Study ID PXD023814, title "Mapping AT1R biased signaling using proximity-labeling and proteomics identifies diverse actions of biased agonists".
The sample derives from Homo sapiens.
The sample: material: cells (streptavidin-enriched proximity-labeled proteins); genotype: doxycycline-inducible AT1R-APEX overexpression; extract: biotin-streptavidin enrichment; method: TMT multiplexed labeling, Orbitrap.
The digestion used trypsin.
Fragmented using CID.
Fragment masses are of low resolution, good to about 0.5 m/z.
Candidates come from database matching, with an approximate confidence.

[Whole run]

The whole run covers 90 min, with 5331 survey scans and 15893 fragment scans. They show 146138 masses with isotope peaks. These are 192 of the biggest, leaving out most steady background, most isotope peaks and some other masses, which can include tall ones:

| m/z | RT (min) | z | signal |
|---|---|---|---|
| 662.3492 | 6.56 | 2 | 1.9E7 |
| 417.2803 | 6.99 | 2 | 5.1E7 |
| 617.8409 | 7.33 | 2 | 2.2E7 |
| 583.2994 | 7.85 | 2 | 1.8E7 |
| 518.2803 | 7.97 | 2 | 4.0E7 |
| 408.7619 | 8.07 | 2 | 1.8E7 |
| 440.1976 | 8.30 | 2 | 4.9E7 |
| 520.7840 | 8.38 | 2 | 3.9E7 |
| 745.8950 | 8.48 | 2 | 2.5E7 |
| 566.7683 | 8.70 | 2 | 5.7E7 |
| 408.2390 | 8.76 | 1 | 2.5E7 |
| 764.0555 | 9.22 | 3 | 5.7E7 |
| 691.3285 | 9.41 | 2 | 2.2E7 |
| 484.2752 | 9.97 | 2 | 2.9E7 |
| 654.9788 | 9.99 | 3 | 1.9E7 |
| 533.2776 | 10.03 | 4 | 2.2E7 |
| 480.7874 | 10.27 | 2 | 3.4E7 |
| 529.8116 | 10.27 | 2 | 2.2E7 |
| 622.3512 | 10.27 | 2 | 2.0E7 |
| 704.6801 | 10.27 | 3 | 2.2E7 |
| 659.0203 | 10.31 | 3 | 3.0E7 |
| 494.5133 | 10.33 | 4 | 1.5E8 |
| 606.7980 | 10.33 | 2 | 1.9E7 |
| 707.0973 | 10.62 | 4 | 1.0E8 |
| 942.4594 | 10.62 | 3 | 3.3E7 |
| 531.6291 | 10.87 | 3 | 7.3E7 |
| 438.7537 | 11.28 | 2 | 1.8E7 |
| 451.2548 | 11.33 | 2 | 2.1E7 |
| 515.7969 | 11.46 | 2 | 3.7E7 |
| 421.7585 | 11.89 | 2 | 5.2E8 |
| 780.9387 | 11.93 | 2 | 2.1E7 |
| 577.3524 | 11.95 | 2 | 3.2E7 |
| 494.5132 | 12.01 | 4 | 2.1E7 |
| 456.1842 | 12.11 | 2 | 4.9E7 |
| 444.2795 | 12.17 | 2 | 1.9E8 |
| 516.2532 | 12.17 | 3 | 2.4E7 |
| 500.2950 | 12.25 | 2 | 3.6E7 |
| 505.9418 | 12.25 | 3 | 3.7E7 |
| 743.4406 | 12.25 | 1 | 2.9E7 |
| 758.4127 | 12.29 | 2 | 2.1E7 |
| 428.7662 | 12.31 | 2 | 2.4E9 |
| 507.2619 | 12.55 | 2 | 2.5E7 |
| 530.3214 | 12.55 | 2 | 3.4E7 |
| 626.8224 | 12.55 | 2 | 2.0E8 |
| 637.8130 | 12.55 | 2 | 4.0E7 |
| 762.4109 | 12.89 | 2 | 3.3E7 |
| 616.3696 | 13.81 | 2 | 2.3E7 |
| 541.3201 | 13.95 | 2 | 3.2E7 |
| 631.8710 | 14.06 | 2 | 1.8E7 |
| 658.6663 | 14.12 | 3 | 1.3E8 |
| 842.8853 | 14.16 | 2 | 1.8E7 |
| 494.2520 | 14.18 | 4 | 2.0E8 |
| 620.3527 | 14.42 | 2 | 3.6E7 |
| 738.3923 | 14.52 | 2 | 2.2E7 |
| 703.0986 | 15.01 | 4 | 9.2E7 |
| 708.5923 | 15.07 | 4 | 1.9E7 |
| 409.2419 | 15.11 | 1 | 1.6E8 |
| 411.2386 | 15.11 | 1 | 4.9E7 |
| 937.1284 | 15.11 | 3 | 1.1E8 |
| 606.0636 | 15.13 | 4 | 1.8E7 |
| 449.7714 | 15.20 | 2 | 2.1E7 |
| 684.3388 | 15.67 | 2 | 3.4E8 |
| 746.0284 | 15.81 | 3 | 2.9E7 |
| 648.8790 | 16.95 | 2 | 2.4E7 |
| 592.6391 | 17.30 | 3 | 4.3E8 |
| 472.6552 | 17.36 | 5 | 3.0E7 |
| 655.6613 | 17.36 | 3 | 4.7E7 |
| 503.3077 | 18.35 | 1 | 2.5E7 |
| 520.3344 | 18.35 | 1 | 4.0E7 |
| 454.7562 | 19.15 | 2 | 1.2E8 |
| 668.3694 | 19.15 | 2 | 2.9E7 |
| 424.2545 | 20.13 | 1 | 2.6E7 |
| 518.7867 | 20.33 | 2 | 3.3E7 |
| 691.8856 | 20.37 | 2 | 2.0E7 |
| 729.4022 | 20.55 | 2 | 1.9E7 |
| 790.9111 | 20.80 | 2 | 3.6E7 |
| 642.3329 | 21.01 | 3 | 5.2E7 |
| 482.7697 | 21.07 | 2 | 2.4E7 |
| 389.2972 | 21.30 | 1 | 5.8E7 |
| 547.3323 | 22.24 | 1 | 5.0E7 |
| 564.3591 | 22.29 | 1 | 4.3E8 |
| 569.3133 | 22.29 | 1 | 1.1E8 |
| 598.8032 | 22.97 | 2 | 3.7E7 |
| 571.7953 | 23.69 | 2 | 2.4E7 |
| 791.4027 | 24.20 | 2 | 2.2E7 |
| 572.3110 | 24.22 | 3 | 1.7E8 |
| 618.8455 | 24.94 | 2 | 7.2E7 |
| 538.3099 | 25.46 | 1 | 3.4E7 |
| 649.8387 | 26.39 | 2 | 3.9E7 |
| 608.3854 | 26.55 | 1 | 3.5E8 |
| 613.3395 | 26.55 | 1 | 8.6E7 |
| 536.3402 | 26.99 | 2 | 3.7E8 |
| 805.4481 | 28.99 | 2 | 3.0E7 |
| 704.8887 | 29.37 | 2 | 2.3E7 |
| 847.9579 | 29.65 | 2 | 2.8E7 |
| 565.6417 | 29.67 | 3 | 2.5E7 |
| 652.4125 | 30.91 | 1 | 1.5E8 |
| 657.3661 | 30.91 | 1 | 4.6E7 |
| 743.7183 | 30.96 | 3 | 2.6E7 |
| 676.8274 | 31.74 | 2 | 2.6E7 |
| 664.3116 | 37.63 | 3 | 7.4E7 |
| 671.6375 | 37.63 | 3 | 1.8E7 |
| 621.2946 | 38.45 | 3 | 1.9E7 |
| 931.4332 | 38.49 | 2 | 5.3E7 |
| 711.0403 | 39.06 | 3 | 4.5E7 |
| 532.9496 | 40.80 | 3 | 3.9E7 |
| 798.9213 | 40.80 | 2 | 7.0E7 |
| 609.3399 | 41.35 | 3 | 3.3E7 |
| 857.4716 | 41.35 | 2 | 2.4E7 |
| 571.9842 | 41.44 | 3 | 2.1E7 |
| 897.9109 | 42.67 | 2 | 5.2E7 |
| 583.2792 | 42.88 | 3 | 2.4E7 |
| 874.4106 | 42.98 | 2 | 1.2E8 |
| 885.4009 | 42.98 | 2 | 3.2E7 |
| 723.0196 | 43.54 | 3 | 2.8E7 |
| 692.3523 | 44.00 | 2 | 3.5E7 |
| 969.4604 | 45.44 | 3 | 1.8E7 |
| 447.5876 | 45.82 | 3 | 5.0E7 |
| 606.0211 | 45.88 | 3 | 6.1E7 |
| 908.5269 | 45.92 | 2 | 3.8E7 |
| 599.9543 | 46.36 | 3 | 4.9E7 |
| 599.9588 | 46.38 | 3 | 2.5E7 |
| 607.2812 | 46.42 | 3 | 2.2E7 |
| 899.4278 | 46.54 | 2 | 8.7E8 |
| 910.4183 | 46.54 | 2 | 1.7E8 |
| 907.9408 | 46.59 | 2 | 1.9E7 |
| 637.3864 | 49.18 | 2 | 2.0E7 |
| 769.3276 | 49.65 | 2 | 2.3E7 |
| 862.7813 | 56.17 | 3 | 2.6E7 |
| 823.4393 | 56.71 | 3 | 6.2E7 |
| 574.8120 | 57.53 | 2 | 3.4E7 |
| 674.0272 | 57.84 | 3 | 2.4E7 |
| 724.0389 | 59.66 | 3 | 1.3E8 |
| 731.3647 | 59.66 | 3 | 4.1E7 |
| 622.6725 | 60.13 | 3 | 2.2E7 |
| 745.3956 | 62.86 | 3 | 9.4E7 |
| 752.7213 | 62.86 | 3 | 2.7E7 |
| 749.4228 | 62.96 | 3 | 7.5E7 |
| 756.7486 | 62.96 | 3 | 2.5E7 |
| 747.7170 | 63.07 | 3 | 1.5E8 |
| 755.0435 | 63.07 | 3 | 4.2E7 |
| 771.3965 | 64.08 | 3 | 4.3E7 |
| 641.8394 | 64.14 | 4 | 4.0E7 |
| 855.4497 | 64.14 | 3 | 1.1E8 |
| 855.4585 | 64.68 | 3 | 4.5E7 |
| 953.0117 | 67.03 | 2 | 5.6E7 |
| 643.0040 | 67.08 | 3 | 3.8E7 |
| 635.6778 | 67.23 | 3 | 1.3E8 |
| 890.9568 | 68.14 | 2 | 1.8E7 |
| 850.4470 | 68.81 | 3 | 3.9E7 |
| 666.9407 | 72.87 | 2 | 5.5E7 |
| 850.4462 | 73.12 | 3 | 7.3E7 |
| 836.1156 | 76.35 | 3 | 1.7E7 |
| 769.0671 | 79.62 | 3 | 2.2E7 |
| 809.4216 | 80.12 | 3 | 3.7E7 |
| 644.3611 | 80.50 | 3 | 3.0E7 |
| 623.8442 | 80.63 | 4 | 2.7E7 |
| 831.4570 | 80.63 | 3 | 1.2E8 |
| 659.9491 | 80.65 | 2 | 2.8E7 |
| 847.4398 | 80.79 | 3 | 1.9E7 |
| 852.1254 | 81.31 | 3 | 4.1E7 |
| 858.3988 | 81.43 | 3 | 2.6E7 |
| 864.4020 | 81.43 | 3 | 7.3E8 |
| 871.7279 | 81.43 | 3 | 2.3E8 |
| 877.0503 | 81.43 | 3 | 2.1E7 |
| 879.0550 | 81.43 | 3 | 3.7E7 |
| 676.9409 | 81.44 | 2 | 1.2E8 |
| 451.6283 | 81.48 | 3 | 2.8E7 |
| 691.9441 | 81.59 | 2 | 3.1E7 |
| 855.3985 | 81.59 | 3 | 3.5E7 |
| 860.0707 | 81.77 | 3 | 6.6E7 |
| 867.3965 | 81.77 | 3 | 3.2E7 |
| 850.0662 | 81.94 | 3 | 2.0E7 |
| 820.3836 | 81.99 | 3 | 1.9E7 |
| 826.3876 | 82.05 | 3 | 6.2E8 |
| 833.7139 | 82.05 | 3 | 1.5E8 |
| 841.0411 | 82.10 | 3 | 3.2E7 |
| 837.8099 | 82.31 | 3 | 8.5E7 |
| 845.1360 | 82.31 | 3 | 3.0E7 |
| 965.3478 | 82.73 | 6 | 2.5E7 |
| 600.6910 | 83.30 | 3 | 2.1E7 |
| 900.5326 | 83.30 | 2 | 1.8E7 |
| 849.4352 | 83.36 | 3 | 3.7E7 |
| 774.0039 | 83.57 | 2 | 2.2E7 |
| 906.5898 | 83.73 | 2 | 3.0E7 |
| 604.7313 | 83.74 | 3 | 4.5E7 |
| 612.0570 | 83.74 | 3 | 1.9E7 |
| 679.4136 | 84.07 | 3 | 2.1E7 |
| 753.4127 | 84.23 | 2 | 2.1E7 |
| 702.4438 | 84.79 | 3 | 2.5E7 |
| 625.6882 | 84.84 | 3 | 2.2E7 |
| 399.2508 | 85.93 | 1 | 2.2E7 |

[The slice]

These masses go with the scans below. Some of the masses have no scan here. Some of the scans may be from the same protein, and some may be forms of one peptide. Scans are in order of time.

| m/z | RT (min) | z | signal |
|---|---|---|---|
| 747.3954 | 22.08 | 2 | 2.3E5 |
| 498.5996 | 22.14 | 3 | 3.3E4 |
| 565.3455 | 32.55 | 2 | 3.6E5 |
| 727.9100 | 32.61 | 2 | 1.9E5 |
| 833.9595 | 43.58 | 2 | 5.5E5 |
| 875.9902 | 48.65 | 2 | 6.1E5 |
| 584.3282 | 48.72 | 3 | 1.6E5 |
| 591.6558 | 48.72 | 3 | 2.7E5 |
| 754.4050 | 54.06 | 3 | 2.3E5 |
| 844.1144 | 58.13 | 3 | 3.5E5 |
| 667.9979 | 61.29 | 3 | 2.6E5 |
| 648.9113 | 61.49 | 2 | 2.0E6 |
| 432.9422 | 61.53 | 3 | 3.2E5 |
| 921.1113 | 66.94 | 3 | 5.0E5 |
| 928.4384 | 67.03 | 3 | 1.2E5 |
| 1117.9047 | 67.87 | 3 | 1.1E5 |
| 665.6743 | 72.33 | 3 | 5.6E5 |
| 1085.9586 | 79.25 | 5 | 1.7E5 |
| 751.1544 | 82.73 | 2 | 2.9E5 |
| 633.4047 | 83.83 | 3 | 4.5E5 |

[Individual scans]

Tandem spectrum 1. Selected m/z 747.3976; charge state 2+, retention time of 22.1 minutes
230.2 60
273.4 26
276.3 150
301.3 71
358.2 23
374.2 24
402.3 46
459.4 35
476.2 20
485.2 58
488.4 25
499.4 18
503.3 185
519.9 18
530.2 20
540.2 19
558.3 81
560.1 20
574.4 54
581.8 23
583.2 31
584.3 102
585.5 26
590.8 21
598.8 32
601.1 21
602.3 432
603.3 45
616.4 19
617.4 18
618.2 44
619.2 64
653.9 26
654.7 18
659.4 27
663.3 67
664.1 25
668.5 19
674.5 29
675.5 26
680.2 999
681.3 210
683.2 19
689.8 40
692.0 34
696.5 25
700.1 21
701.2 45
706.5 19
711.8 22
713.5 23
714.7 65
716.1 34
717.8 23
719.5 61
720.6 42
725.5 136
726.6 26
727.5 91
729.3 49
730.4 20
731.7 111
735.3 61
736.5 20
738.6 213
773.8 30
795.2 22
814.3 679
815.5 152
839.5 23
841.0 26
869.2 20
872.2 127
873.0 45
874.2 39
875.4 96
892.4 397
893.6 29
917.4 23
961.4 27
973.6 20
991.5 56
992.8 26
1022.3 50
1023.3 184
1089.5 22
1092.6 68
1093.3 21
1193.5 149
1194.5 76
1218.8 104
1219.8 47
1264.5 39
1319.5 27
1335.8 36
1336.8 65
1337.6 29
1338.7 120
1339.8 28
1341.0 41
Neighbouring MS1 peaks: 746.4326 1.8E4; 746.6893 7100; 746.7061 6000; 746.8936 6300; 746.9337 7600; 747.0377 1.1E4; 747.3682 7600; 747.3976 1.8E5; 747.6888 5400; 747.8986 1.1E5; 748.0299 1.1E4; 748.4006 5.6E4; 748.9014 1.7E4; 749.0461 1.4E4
Hits:
#1 [+229.1629]-ATTVPDFQETR | 0.99
Annotated peaks:
680.2 y5
814.3 b6
602.3 b4
892.4 y7
738.6 precursor-H2O(2+)
681.3 y5 isotope
503.3 b3
815.5 b6 isotope
276.3 y2
1193.5 y10
1218.8 b9
584.3 b4-H2O
875.4 y7-NH3
1194.5 y10 isotope
301.3 b1
1092.6 y9
663.3 y5-NH3
485.2 b3-H2O
991.5 y8
574.4 a4
1219.8 b9 isotope
402.3 b2
603.3 b4 isotope
893.6 y7 isotope
961.4 b7
664.1 y5-NH3 isotope
374.2 a2
1089.5 b8

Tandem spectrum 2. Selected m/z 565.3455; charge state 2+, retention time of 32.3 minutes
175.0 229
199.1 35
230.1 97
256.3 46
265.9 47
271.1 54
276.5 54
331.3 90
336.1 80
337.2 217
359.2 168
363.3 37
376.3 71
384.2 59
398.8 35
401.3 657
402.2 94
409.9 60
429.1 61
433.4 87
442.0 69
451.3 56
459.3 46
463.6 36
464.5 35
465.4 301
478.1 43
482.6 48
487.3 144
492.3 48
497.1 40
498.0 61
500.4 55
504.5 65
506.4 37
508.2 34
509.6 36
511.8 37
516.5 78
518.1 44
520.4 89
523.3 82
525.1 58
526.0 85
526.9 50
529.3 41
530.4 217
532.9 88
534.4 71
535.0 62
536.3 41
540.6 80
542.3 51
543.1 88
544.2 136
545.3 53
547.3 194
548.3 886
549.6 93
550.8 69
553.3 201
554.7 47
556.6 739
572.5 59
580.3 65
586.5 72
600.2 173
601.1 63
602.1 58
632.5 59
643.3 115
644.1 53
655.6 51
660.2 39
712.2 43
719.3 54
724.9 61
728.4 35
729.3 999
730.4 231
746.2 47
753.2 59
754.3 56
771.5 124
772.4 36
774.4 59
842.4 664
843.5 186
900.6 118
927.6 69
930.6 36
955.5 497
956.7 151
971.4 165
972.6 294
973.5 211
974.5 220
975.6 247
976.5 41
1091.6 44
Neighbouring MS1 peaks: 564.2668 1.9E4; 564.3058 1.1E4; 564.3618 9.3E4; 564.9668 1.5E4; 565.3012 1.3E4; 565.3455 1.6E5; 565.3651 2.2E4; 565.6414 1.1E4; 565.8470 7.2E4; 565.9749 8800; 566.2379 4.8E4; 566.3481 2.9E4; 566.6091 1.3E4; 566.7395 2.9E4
Hits:
#1 [+229.1629]-EQLEILR | 0.95
Annotated peaks:
729.3 b4
556.6 precursor-H2O(2+)
842.4 b5
401.3 y3
955.5 b6
730.4 b4 isotope
175.0 y1
530.4 y4
843.5 b5 isotope
600.2 b3
359.2 b1
956.7 b6 isotope
487.3 b2
771.5 y6
643.3 y5
402.2 y3 isotope
601.1 b3 isotope
384.2 y3-NH3
271.1 y2-NH3
644.1 y5 isotope
459.3 a2
772.4 y6 isotope

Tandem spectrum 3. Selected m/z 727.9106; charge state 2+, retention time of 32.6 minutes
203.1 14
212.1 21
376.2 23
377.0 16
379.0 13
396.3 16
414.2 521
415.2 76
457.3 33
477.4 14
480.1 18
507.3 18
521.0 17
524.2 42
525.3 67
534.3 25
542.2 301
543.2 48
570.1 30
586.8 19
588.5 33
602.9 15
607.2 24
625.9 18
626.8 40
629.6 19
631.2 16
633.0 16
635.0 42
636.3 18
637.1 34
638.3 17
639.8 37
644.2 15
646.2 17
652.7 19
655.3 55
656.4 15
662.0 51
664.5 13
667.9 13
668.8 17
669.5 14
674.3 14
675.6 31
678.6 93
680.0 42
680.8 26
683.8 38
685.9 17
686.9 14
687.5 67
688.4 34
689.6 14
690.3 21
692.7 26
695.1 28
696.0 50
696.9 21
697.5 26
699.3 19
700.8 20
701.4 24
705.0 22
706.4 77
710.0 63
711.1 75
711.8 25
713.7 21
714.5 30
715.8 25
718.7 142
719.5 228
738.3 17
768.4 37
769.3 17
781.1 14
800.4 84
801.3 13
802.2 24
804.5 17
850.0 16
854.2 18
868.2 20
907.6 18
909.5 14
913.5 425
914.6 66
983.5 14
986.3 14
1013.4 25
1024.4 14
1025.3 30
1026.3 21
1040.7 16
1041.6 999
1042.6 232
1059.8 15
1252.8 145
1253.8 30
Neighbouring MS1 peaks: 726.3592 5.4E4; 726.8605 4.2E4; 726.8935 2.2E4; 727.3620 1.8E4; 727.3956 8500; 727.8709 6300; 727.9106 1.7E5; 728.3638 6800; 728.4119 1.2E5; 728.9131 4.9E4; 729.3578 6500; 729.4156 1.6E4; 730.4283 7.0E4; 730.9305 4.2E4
Hits:
#1 [+229.1629]-QTEVLLQPNPS | 0.99
Annotated peaks:
1041.6 b7
414.2 y4
913.5 b6
542.2 y5
1042.6 b7 isotope
1252.8 b9
718.7 precursor-H2O(2+)
800.4 b5
415.2 y4 isotope
687.5 b4
914.6 b6 isotope
655.3 y6
543.2 y5 isotope
524.2 y5-H2O
768.4 y7
688.4 b4 isotope
1253.8 b9 isotope
769.3 y7 isotope
656.4 y6 isotope
801.3 b5 isotope

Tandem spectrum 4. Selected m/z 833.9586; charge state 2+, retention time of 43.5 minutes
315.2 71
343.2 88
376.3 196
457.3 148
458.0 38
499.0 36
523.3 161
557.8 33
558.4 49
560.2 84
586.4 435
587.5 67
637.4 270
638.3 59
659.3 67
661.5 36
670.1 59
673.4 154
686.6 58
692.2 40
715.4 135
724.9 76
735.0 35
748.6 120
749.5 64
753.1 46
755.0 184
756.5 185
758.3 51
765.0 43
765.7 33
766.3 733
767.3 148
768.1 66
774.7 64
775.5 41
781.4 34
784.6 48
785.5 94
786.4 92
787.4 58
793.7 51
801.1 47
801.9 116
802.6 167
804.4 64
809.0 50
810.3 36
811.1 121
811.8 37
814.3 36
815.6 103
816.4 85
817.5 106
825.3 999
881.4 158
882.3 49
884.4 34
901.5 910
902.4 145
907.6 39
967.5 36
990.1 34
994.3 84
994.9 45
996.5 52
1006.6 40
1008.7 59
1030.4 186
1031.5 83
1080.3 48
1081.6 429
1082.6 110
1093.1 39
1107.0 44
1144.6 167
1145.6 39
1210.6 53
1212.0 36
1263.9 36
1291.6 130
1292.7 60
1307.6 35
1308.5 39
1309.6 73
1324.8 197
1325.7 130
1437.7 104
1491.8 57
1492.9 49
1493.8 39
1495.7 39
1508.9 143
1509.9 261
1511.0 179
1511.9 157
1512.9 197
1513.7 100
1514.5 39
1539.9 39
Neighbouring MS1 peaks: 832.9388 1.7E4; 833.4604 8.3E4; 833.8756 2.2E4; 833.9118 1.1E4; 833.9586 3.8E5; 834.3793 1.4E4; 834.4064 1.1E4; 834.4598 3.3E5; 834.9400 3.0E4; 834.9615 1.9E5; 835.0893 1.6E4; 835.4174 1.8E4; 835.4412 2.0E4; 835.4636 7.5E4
Hits:
#1 [+229.1629]-LNESLDENFK[+229.1629] | 0.99
Annotated peaks:
825.3 precursor-H2O(2+)
901.5 b6
766.3 y4
586.4 b3
1081.6 y7
637.4 y3
1324.8 y9
376.3 y1
1144.6 b8
523.3 y2
881.4 y5
673.4 b4
767.3 y4 isotope
457.3 b2
902.4 b6 isotope
1325.7 y9 isotope
1291.6 b9
1082.6 y7 isotope
343.2 b1
315.2 a1
587.5 b3 isotope
1292.7 b9 isotope
638.3 y3 isotope
1210.6 y8
558.4 a3
882.3 y5 isotope
1145.6 b8 isotope
1307.6 y9-NH3
884.4 b6-NH3

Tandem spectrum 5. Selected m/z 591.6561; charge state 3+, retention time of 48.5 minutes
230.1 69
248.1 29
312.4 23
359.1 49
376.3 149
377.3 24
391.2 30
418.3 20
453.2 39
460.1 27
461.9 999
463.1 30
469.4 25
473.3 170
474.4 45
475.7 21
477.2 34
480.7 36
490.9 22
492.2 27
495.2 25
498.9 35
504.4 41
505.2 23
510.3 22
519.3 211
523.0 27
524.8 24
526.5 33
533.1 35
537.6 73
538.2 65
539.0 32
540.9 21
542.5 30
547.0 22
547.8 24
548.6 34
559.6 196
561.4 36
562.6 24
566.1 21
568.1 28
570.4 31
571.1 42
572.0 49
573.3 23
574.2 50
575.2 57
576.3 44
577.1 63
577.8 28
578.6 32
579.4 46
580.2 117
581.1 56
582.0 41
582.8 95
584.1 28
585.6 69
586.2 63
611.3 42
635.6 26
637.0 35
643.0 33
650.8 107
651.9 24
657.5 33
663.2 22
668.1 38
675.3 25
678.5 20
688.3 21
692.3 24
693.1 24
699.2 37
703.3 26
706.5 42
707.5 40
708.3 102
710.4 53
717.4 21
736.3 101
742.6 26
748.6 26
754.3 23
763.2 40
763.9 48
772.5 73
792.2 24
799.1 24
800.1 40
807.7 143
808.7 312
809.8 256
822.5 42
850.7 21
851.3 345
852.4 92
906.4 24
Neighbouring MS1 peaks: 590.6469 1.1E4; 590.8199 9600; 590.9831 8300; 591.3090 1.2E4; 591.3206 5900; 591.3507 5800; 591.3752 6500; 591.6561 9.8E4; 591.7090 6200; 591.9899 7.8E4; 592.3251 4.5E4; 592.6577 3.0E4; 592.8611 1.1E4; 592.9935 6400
Hits: unassigned

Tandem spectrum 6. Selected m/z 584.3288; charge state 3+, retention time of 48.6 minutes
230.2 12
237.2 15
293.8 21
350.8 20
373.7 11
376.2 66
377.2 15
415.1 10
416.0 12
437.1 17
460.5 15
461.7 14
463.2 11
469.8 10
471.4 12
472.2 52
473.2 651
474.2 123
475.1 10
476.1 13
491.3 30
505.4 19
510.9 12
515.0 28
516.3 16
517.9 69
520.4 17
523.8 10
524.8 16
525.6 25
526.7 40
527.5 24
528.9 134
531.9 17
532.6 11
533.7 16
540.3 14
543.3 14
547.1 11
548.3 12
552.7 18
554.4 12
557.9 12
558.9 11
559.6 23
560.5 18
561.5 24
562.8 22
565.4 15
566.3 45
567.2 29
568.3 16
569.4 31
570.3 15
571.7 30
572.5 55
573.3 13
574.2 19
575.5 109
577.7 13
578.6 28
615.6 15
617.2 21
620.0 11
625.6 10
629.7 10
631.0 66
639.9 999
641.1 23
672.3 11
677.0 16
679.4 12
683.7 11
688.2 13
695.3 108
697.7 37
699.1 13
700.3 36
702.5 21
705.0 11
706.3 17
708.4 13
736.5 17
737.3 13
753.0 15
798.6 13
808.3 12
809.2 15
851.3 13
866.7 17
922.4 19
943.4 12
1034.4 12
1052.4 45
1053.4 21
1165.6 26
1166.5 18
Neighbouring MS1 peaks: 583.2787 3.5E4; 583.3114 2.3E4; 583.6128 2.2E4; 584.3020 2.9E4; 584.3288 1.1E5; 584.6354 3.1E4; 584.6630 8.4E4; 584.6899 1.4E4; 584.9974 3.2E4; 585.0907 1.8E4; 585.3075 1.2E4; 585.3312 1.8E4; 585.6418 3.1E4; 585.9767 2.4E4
Hits:
#1 [+229.1629]-ETFEDSNLIPK[+229.1629] | 0.99
Annotated peaks:
639.9 b9(2+)
473.2 y2
474.2 y2 isotope
517.9 b7-H2O(2+)
376.2 y1
1052.4 b7
526.7 b7(2+)
569.4 y3-NH3
1165.6 b8
1053.4 b7 isotope
293.8 y3(2+)
1166.5 b8 isotope
570.3 y3-NH3 isotope
377.2 y1 isotope

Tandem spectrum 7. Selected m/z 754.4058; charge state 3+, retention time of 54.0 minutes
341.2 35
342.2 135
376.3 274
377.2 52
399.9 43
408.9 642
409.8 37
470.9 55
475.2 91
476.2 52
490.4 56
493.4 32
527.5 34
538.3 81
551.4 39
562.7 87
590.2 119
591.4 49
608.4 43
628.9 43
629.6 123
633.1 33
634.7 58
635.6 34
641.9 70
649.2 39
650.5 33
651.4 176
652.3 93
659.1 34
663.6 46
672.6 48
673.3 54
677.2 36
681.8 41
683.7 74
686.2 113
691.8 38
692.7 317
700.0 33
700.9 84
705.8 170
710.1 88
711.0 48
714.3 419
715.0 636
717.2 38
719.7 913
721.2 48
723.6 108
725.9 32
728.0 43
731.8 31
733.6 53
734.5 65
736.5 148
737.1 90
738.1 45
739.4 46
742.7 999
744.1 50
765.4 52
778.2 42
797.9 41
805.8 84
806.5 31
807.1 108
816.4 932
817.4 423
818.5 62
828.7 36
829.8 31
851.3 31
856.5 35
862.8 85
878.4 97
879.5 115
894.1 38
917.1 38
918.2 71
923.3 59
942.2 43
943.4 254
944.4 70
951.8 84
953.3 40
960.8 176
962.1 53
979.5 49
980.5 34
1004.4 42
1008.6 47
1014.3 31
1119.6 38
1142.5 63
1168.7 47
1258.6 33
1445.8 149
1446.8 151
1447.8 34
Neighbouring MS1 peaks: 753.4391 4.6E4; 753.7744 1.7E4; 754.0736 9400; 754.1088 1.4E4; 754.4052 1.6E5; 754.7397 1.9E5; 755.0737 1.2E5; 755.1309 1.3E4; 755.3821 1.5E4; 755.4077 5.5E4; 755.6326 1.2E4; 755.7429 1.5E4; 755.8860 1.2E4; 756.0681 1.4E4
Hits:
#1 QNVPVINITYDSTPEDVK[+229.1629] | 0.99
Annotated peaks:
816.4 y5
719.7 y4
408.9 y5(2+)
817.4 y5 isotope
714.3 b13-H2O(2+)
692.7 y10(2+)
376.3 y1
943.4 b17(2+)
960.8 y15(2+)
651.4 b6
1446.8 b13 isotope
1445.8 b13
342.2 b3
629.6 b11(2+)
590.2 y3
723.6 b13(2+)
878.4 b8
652.3 b6 isotope
475.2 y2
562.7 b10-H2O(2+)
862.8 y13(2+)
805.8 y12(2+)
538.3 b5
641.9 y9(2+)
1142.5 b10
377.2 y1 isotope
765.4 b7
591.4 y3 isotope
979.5 b9
1119.6 y8
980.5 b9 isotope

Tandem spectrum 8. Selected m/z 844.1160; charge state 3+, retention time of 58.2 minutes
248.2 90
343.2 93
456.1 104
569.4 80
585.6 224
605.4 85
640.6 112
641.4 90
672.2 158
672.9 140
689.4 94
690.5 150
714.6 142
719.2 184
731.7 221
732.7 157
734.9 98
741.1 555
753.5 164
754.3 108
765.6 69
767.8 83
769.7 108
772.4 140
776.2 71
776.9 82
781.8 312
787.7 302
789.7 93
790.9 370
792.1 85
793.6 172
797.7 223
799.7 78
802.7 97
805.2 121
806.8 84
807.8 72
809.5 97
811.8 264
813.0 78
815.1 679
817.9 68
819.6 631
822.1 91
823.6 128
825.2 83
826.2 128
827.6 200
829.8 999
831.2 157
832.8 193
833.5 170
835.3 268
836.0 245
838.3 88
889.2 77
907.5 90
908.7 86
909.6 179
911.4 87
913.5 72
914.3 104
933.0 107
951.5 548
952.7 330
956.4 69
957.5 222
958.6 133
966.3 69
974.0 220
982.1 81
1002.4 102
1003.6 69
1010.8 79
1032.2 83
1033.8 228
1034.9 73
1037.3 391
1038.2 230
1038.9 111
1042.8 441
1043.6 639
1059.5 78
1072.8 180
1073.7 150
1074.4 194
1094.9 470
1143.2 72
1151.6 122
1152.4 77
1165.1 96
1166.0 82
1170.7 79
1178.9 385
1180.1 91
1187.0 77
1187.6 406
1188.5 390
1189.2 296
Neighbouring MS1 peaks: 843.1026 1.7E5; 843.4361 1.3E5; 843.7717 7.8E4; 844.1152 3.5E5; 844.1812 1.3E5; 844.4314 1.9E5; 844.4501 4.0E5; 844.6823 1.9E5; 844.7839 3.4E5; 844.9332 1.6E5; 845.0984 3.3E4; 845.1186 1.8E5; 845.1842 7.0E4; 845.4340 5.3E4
Hits: unknown

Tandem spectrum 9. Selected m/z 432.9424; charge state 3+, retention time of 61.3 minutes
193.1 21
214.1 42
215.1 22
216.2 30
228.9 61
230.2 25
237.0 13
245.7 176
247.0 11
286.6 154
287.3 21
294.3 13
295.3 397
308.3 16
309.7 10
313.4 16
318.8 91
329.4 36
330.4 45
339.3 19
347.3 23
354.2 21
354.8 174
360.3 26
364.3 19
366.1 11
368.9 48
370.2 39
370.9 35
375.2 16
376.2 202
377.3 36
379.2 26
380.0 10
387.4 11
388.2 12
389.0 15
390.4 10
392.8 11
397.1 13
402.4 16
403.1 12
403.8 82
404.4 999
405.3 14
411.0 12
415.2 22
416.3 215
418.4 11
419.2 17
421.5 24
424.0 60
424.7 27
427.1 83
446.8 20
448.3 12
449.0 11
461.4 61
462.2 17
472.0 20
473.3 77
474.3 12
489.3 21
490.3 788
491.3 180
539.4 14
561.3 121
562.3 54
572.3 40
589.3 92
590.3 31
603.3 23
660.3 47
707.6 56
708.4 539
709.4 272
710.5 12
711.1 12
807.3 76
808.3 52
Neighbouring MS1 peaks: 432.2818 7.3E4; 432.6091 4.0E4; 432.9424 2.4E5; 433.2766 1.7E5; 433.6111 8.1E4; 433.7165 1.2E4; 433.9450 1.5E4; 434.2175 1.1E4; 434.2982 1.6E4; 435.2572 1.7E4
Hits:
#1 [+229.1629]-AFLFVNK[+229.1629] | 0.90
Annotated peaks:
404.4 b5(2+)
490.3 y2
708.4 b4
295.3 y3(2+)
709.4 b4 isotope
376.2 y1
491.3 y2 isotope
245.7 y2(2+)
354.8 b4(2+)
561.3 b3
589.3 y3
427.1 precursor-H2O(3+)
473.3 y2-NH3
562.3 b3 isotope
572.3 y3-NH3
377.3 y1 isotope
590.3 y3 isotope
474.3 y2-NH3 isotope

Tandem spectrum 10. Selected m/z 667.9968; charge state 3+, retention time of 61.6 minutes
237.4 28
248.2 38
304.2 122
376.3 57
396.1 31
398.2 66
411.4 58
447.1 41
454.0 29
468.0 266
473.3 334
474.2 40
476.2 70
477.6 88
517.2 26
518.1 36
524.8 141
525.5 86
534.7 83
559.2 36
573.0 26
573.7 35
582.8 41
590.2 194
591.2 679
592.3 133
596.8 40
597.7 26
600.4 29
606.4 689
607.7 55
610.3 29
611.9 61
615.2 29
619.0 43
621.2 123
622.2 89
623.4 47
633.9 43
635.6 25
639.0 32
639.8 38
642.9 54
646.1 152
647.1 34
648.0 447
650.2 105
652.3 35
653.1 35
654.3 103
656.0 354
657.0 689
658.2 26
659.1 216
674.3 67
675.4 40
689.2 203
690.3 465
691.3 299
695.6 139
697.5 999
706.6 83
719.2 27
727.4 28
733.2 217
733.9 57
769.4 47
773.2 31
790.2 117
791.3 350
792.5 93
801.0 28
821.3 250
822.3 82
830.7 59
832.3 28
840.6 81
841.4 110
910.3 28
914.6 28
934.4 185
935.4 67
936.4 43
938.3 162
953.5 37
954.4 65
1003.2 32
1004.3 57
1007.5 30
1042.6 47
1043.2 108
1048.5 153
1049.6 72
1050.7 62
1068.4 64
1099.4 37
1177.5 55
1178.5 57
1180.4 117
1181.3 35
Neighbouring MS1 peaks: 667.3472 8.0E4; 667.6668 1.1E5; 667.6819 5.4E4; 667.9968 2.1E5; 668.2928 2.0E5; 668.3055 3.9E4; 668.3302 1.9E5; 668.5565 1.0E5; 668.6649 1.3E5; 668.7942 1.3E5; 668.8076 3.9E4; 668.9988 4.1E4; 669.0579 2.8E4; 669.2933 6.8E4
Hits:
#1 [+229.1629]-DTIDFLNYTVN[+0.9840]GDER | 0.95
Annotated peaks:
697.5 b10-H2O(2+)
606.4 b8(2+)
657.0 b9(2+)
591.2 y5
690.3 y6
648.0 b9-H2O(2+)
791.3 y7
821.3 b5
934.4 b6
1048.5 b7
524.8 b7(2+)
592.3 y5 isotope
304.2 y2
477.6 y8(2+)
706.6 b10(2+)
534.7 y9(2+)
822.3 b5 isotope
1049.6 b7 isotope
476.2 y4
674.3 b4
935.4 b6 isotope
954.4 y8
1068.4 y9
559.2 b3

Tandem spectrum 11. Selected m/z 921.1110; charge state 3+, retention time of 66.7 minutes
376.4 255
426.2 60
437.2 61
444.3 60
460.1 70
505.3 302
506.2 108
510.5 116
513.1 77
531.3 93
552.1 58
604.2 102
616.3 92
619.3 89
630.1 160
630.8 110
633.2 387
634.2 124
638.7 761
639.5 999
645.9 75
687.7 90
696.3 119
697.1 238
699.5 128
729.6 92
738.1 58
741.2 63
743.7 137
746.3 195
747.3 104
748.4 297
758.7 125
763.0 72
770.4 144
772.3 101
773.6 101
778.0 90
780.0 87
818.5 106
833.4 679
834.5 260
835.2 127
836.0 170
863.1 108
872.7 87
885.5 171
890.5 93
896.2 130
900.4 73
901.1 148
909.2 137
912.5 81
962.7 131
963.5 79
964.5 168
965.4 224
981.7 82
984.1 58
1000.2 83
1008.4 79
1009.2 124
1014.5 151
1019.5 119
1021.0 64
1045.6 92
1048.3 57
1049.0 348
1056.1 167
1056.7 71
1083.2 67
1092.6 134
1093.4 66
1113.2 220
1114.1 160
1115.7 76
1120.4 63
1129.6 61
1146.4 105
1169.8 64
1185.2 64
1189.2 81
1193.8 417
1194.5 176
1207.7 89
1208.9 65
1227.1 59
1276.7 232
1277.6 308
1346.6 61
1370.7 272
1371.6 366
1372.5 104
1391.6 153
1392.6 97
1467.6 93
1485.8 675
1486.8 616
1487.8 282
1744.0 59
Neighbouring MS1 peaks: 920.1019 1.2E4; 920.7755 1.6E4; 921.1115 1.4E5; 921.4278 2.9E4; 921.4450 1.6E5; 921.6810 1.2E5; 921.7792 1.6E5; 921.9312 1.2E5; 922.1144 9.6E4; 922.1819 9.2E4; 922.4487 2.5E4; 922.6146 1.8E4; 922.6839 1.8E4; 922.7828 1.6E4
Hits:
#1 [+229.1629]-EFLESQEDYDPC[+57.0215]WSLQEK[+229.1629] | 0.99
Annotated peaks:
638.7 y8(2+)
833.4 y5
1485.8 b10
1486.8 b10 isotope
1193.8 b17(2+)
633.2 y3
505.3 y2
748.4 b4
1370.7 b9
834.5 y5 isotope
376.4 y1
1276.7 y8
746.3 y4
1056.1 b15-H2O(2+)
1391.6 y9
743.7 b10(2+)
1092.6 b7
634.2 y3 isotope
1019.5 y6
696.3 y9(2+)
510.5 y6(2+)
863.1 b12-H2O(2+)
747.3 y4 isotope
1392.6 y9 isotope
1467.6 b10-H2O
616.3 y3-NH3
778.0 y10(2+)
1207.7 b8
619.3 b3
1008.4 b14(2+)
1093.4 b7 isotope

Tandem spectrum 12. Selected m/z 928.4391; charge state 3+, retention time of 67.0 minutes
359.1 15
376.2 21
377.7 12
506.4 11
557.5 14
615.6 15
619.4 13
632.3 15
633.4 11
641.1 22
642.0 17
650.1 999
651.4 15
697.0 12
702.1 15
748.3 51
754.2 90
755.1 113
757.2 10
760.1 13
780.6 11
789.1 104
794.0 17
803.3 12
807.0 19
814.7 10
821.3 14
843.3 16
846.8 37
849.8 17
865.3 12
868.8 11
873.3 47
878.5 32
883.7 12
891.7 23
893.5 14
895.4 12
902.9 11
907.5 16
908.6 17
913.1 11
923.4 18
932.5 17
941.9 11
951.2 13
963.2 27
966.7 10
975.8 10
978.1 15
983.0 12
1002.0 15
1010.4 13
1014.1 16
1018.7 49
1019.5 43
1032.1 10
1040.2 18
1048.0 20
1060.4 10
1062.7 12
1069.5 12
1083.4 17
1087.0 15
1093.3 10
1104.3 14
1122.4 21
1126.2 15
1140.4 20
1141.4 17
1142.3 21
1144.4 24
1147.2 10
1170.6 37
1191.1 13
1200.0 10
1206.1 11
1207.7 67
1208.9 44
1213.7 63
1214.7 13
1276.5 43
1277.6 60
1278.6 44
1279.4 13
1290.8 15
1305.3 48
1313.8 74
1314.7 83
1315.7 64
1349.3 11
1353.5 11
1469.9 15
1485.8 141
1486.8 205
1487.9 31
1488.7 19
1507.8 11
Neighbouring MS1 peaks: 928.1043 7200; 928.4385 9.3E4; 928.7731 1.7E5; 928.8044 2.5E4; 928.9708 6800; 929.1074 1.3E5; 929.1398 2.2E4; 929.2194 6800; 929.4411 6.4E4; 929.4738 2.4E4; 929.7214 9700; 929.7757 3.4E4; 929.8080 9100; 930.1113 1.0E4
Hits:
#1 [+229.1629]-EFLESQEDYDPC[+57.0215]WSLQEK[+229.1629] and a sodium ion in place of a proton (+21.982 Da), position not fixed by the fragments | 0.40
#2 anything else | 0.60
Annotated peaks:
789.1 y10(2+)
754.2 b10(2+)
1207.7 b8
748.3 b4
1018.7 y14(2+)
1276.5 y8
846.8 y11(2+)
376.2 y1

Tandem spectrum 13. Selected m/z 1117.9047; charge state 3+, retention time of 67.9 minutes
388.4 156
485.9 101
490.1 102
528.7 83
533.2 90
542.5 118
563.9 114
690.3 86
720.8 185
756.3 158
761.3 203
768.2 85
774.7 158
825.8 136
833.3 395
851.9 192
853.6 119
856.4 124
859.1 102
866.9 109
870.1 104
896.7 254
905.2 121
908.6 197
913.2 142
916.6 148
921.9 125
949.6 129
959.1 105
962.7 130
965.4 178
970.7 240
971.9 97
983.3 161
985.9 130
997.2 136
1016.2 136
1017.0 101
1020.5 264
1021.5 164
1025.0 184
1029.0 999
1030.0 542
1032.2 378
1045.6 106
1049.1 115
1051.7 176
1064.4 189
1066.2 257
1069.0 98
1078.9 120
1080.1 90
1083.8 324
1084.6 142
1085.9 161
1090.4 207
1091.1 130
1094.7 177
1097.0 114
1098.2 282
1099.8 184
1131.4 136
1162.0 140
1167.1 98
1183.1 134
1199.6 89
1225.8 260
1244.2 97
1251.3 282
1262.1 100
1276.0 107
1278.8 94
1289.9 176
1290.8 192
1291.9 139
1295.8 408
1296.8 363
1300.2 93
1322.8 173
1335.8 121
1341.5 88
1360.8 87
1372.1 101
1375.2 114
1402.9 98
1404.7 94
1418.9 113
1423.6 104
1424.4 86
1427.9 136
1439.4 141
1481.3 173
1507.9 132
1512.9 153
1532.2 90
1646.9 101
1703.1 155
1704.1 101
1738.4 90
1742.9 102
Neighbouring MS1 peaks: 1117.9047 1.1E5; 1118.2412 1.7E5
Hits:
#1 [+229.1629]-VLEFDHLPDPQEGPGSDTGTQQEGVLK[+229.1629] | 0.99
Annotated peaks:
1029.0 y18(2+)
1295.8 b9
833.3 b5
1032.2 b17(2+)
1296.8 b9 isotope
1083.8 b7
1225.8 b21(2+)
970.7 b6
1289.9 y10 or b22(2+)
774.7 y5
1703.1 y15
916.6 y16(2+)
1084.6 b7 isotope
1162.0 b20(2+)
825.8 b12(2+)
542.5 b7(2+)
485.9 b6(2+)
1704.1 y15 isotope
971.9 b6 isotope
1404.7 y11

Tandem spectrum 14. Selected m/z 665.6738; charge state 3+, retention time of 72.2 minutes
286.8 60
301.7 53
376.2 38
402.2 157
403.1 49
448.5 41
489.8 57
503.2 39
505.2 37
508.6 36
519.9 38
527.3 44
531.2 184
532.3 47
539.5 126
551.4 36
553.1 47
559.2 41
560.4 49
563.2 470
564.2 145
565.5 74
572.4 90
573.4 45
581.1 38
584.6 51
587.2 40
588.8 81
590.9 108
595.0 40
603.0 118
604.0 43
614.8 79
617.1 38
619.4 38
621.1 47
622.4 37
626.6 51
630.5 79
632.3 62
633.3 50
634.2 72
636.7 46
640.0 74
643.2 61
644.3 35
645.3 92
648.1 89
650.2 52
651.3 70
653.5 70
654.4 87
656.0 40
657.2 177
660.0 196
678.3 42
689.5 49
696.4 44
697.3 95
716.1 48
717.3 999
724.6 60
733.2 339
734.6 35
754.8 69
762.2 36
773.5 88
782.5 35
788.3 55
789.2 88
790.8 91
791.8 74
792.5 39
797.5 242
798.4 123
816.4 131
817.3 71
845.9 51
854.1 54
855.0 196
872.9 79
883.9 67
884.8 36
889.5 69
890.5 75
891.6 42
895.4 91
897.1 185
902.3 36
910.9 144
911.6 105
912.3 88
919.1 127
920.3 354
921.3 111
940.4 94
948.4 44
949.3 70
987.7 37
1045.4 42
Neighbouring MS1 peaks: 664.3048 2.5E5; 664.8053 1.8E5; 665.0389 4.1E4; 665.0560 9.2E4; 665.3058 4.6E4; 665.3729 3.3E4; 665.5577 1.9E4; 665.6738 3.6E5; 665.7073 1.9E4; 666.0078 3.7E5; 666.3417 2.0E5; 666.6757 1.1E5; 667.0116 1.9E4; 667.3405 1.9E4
Hits: not identified

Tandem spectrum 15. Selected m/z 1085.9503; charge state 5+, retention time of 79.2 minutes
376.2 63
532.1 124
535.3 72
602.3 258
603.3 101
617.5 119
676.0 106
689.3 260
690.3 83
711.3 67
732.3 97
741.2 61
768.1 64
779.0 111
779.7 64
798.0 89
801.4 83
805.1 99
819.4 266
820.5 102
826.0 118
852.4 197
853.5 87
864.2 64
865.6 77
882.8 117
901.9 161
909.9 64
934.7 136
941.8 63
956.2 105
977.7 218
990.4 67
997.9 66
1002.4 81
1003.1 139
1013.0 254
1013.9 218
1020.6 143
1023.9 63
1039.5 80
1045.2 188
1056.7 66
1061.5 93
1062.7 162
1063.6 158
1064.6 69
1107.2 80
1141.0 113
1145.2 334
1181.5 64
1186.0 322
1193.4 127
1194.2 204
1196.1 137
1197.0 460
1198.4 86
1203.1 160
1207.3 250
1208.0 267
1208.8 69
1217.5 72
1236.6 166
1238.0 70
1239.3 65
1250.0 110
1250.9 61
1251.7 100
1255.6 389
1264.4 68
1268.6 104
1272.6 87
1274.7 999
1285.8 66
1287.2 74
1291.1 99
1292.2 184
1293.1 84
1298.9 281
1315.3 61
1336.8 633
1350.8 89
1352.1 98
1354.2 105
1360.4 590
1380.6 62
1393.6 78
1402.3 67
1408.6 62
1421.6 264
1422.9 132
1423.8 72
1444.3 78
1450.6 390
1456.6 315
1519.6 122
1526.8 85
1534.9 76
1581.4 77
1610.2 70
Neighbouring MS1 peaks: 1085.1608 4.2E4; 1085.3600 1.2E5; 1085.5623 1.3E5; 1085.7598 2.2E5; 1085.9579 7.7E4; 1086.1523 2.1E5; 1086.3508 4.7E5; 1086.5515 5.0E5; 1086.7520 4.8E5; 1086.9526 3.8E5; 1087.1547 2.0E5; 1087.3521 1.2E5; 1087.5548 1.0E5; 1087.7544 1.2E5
Hits: none found

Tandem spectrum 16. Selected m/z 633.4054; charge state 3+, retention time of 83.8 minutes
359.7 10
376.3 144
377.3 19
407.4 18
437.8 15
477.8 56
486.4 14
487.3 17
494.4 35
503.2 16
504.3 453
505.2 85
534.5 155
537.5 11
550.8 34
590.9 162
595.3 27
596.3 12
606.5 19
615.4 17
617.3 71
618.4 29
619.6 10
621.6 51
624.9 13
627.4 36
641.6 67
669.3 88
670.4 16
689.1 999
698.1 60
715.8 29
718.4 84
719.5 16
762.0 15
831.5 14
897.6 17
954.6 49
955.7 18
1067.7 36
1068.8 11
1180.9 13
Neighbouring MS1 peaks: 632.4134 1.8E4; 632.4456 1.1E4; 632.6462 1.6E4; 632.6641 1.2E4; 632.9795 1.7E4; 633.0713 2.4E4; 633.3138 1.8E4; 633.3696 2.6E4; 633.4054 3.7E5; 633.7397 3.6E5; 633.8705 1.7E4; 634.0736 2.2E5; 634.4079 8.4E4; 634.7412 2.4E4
Hits:
#1 [+229.1629]-ILNVPMGLLTIQK[+229.1629] | 0.99
Annotated peaks:
689.1 b11-H2O(2+)
504.3 y2
590.9 b9(2+)
534.5 b8(2+)
376.3 y1
669.3 b4
505.2 y2 isotope
718.4 y4
617.3 y3
698.1 b11(2+)
477.8 b7(2+)
954.6 b7
1067.7 b8
627.4 precursor-H2O(3+)
618.4 y3 isotope
377.3 y1 isotope
955.7 b7 isotope
719.5 y4 isotope
670.4 b4 isotope
1068.8 b8 isotope

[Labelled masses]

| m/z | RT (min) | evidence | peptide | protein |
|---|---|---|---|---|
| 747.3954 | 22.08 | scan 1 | [+229.1629]-ATTVPDFQETR | SH3GLB2 |
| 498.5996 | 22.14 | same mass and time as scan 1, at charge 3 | [+229.1629]-ATTVPDFQETR | SH3GLB2 |
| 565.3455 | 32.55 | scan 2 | [+229.1629]-EQLEILR | CEP89 (or a close relative) |
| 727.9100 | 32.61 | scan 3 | [+229.1629]-QTEVLLQPNPS | SH3GLB2 |
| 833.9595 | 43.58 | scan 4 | [+229.1629]-LNESLDENFK[+229.1629] | BAIAP2L1 |
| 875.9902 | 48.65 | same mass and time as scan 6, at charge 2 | [+229.1629]-ETFEDSNLIPK[+229.1629] | ASNS |
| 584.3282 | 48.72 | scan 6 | [+229.1629]-ETFEDSNLIPK[+229.1629] | ASNS |
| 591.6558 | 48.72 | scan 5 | no label | - |
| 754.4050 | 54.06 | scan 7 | QNVPVINITYDSTPEDVK[+229.1629] | EPS8 |
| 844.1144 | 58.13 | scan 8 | no label | - |
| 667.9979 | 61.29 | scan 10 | [+229.1629]-DTIDFLNYTVN[+0.9840]GDER | EPS8 |
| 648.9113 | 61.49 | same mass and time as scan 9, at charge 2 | [+229.1629]-AFLFVNK[+229.1629] | SPART |
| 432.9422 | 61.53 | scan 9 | [+229.1629]-AFLFVNK[+229.1629] | SPART |
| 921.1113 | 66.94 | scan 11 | [+229.1629]-EFLESQEDYDPC[+57.0215]WSLQEK[+229.1629] | ARFGAP1 |
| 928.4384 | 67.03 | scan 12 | [+229.1629]-EFLESQEDYDPC[+57.0215]WSLQEK[+229.1629], carrying a sodium ion in place of a proton (+21.982 Da) at an undetermined site (only a guess) | ARFGAP1, if the peptide is right |
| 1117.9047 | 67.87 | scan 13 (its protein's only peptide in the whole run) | [+229.1629]-VLEFDHLPDPQEGPGSDTGTQQEGVLK[+229.1629] | SSH2 (rests on one peptide) |
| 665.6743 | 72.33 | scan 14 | no label | - |
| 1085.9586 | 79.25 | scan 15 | no label | - |
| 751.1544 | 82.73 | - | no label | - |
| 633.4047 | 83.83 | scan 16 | [+229.1629]-ILNVPMGLLTIQK[+229.1629] | DOCK1 |

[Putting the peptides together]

- Scans 1 and 3: 2 peptides of Endophilin-B2 (SH3GLB2, Q9NR46). These scans cover residues 59-69 and 186-196 of its 395 residues.
- Scans 7 and 10: 2 peptides of Epidermal growth factor receptor kinase substrate 8 (EPS8, Q12929). These scans cover residues 389-403 and 714-731 of its 822 residues.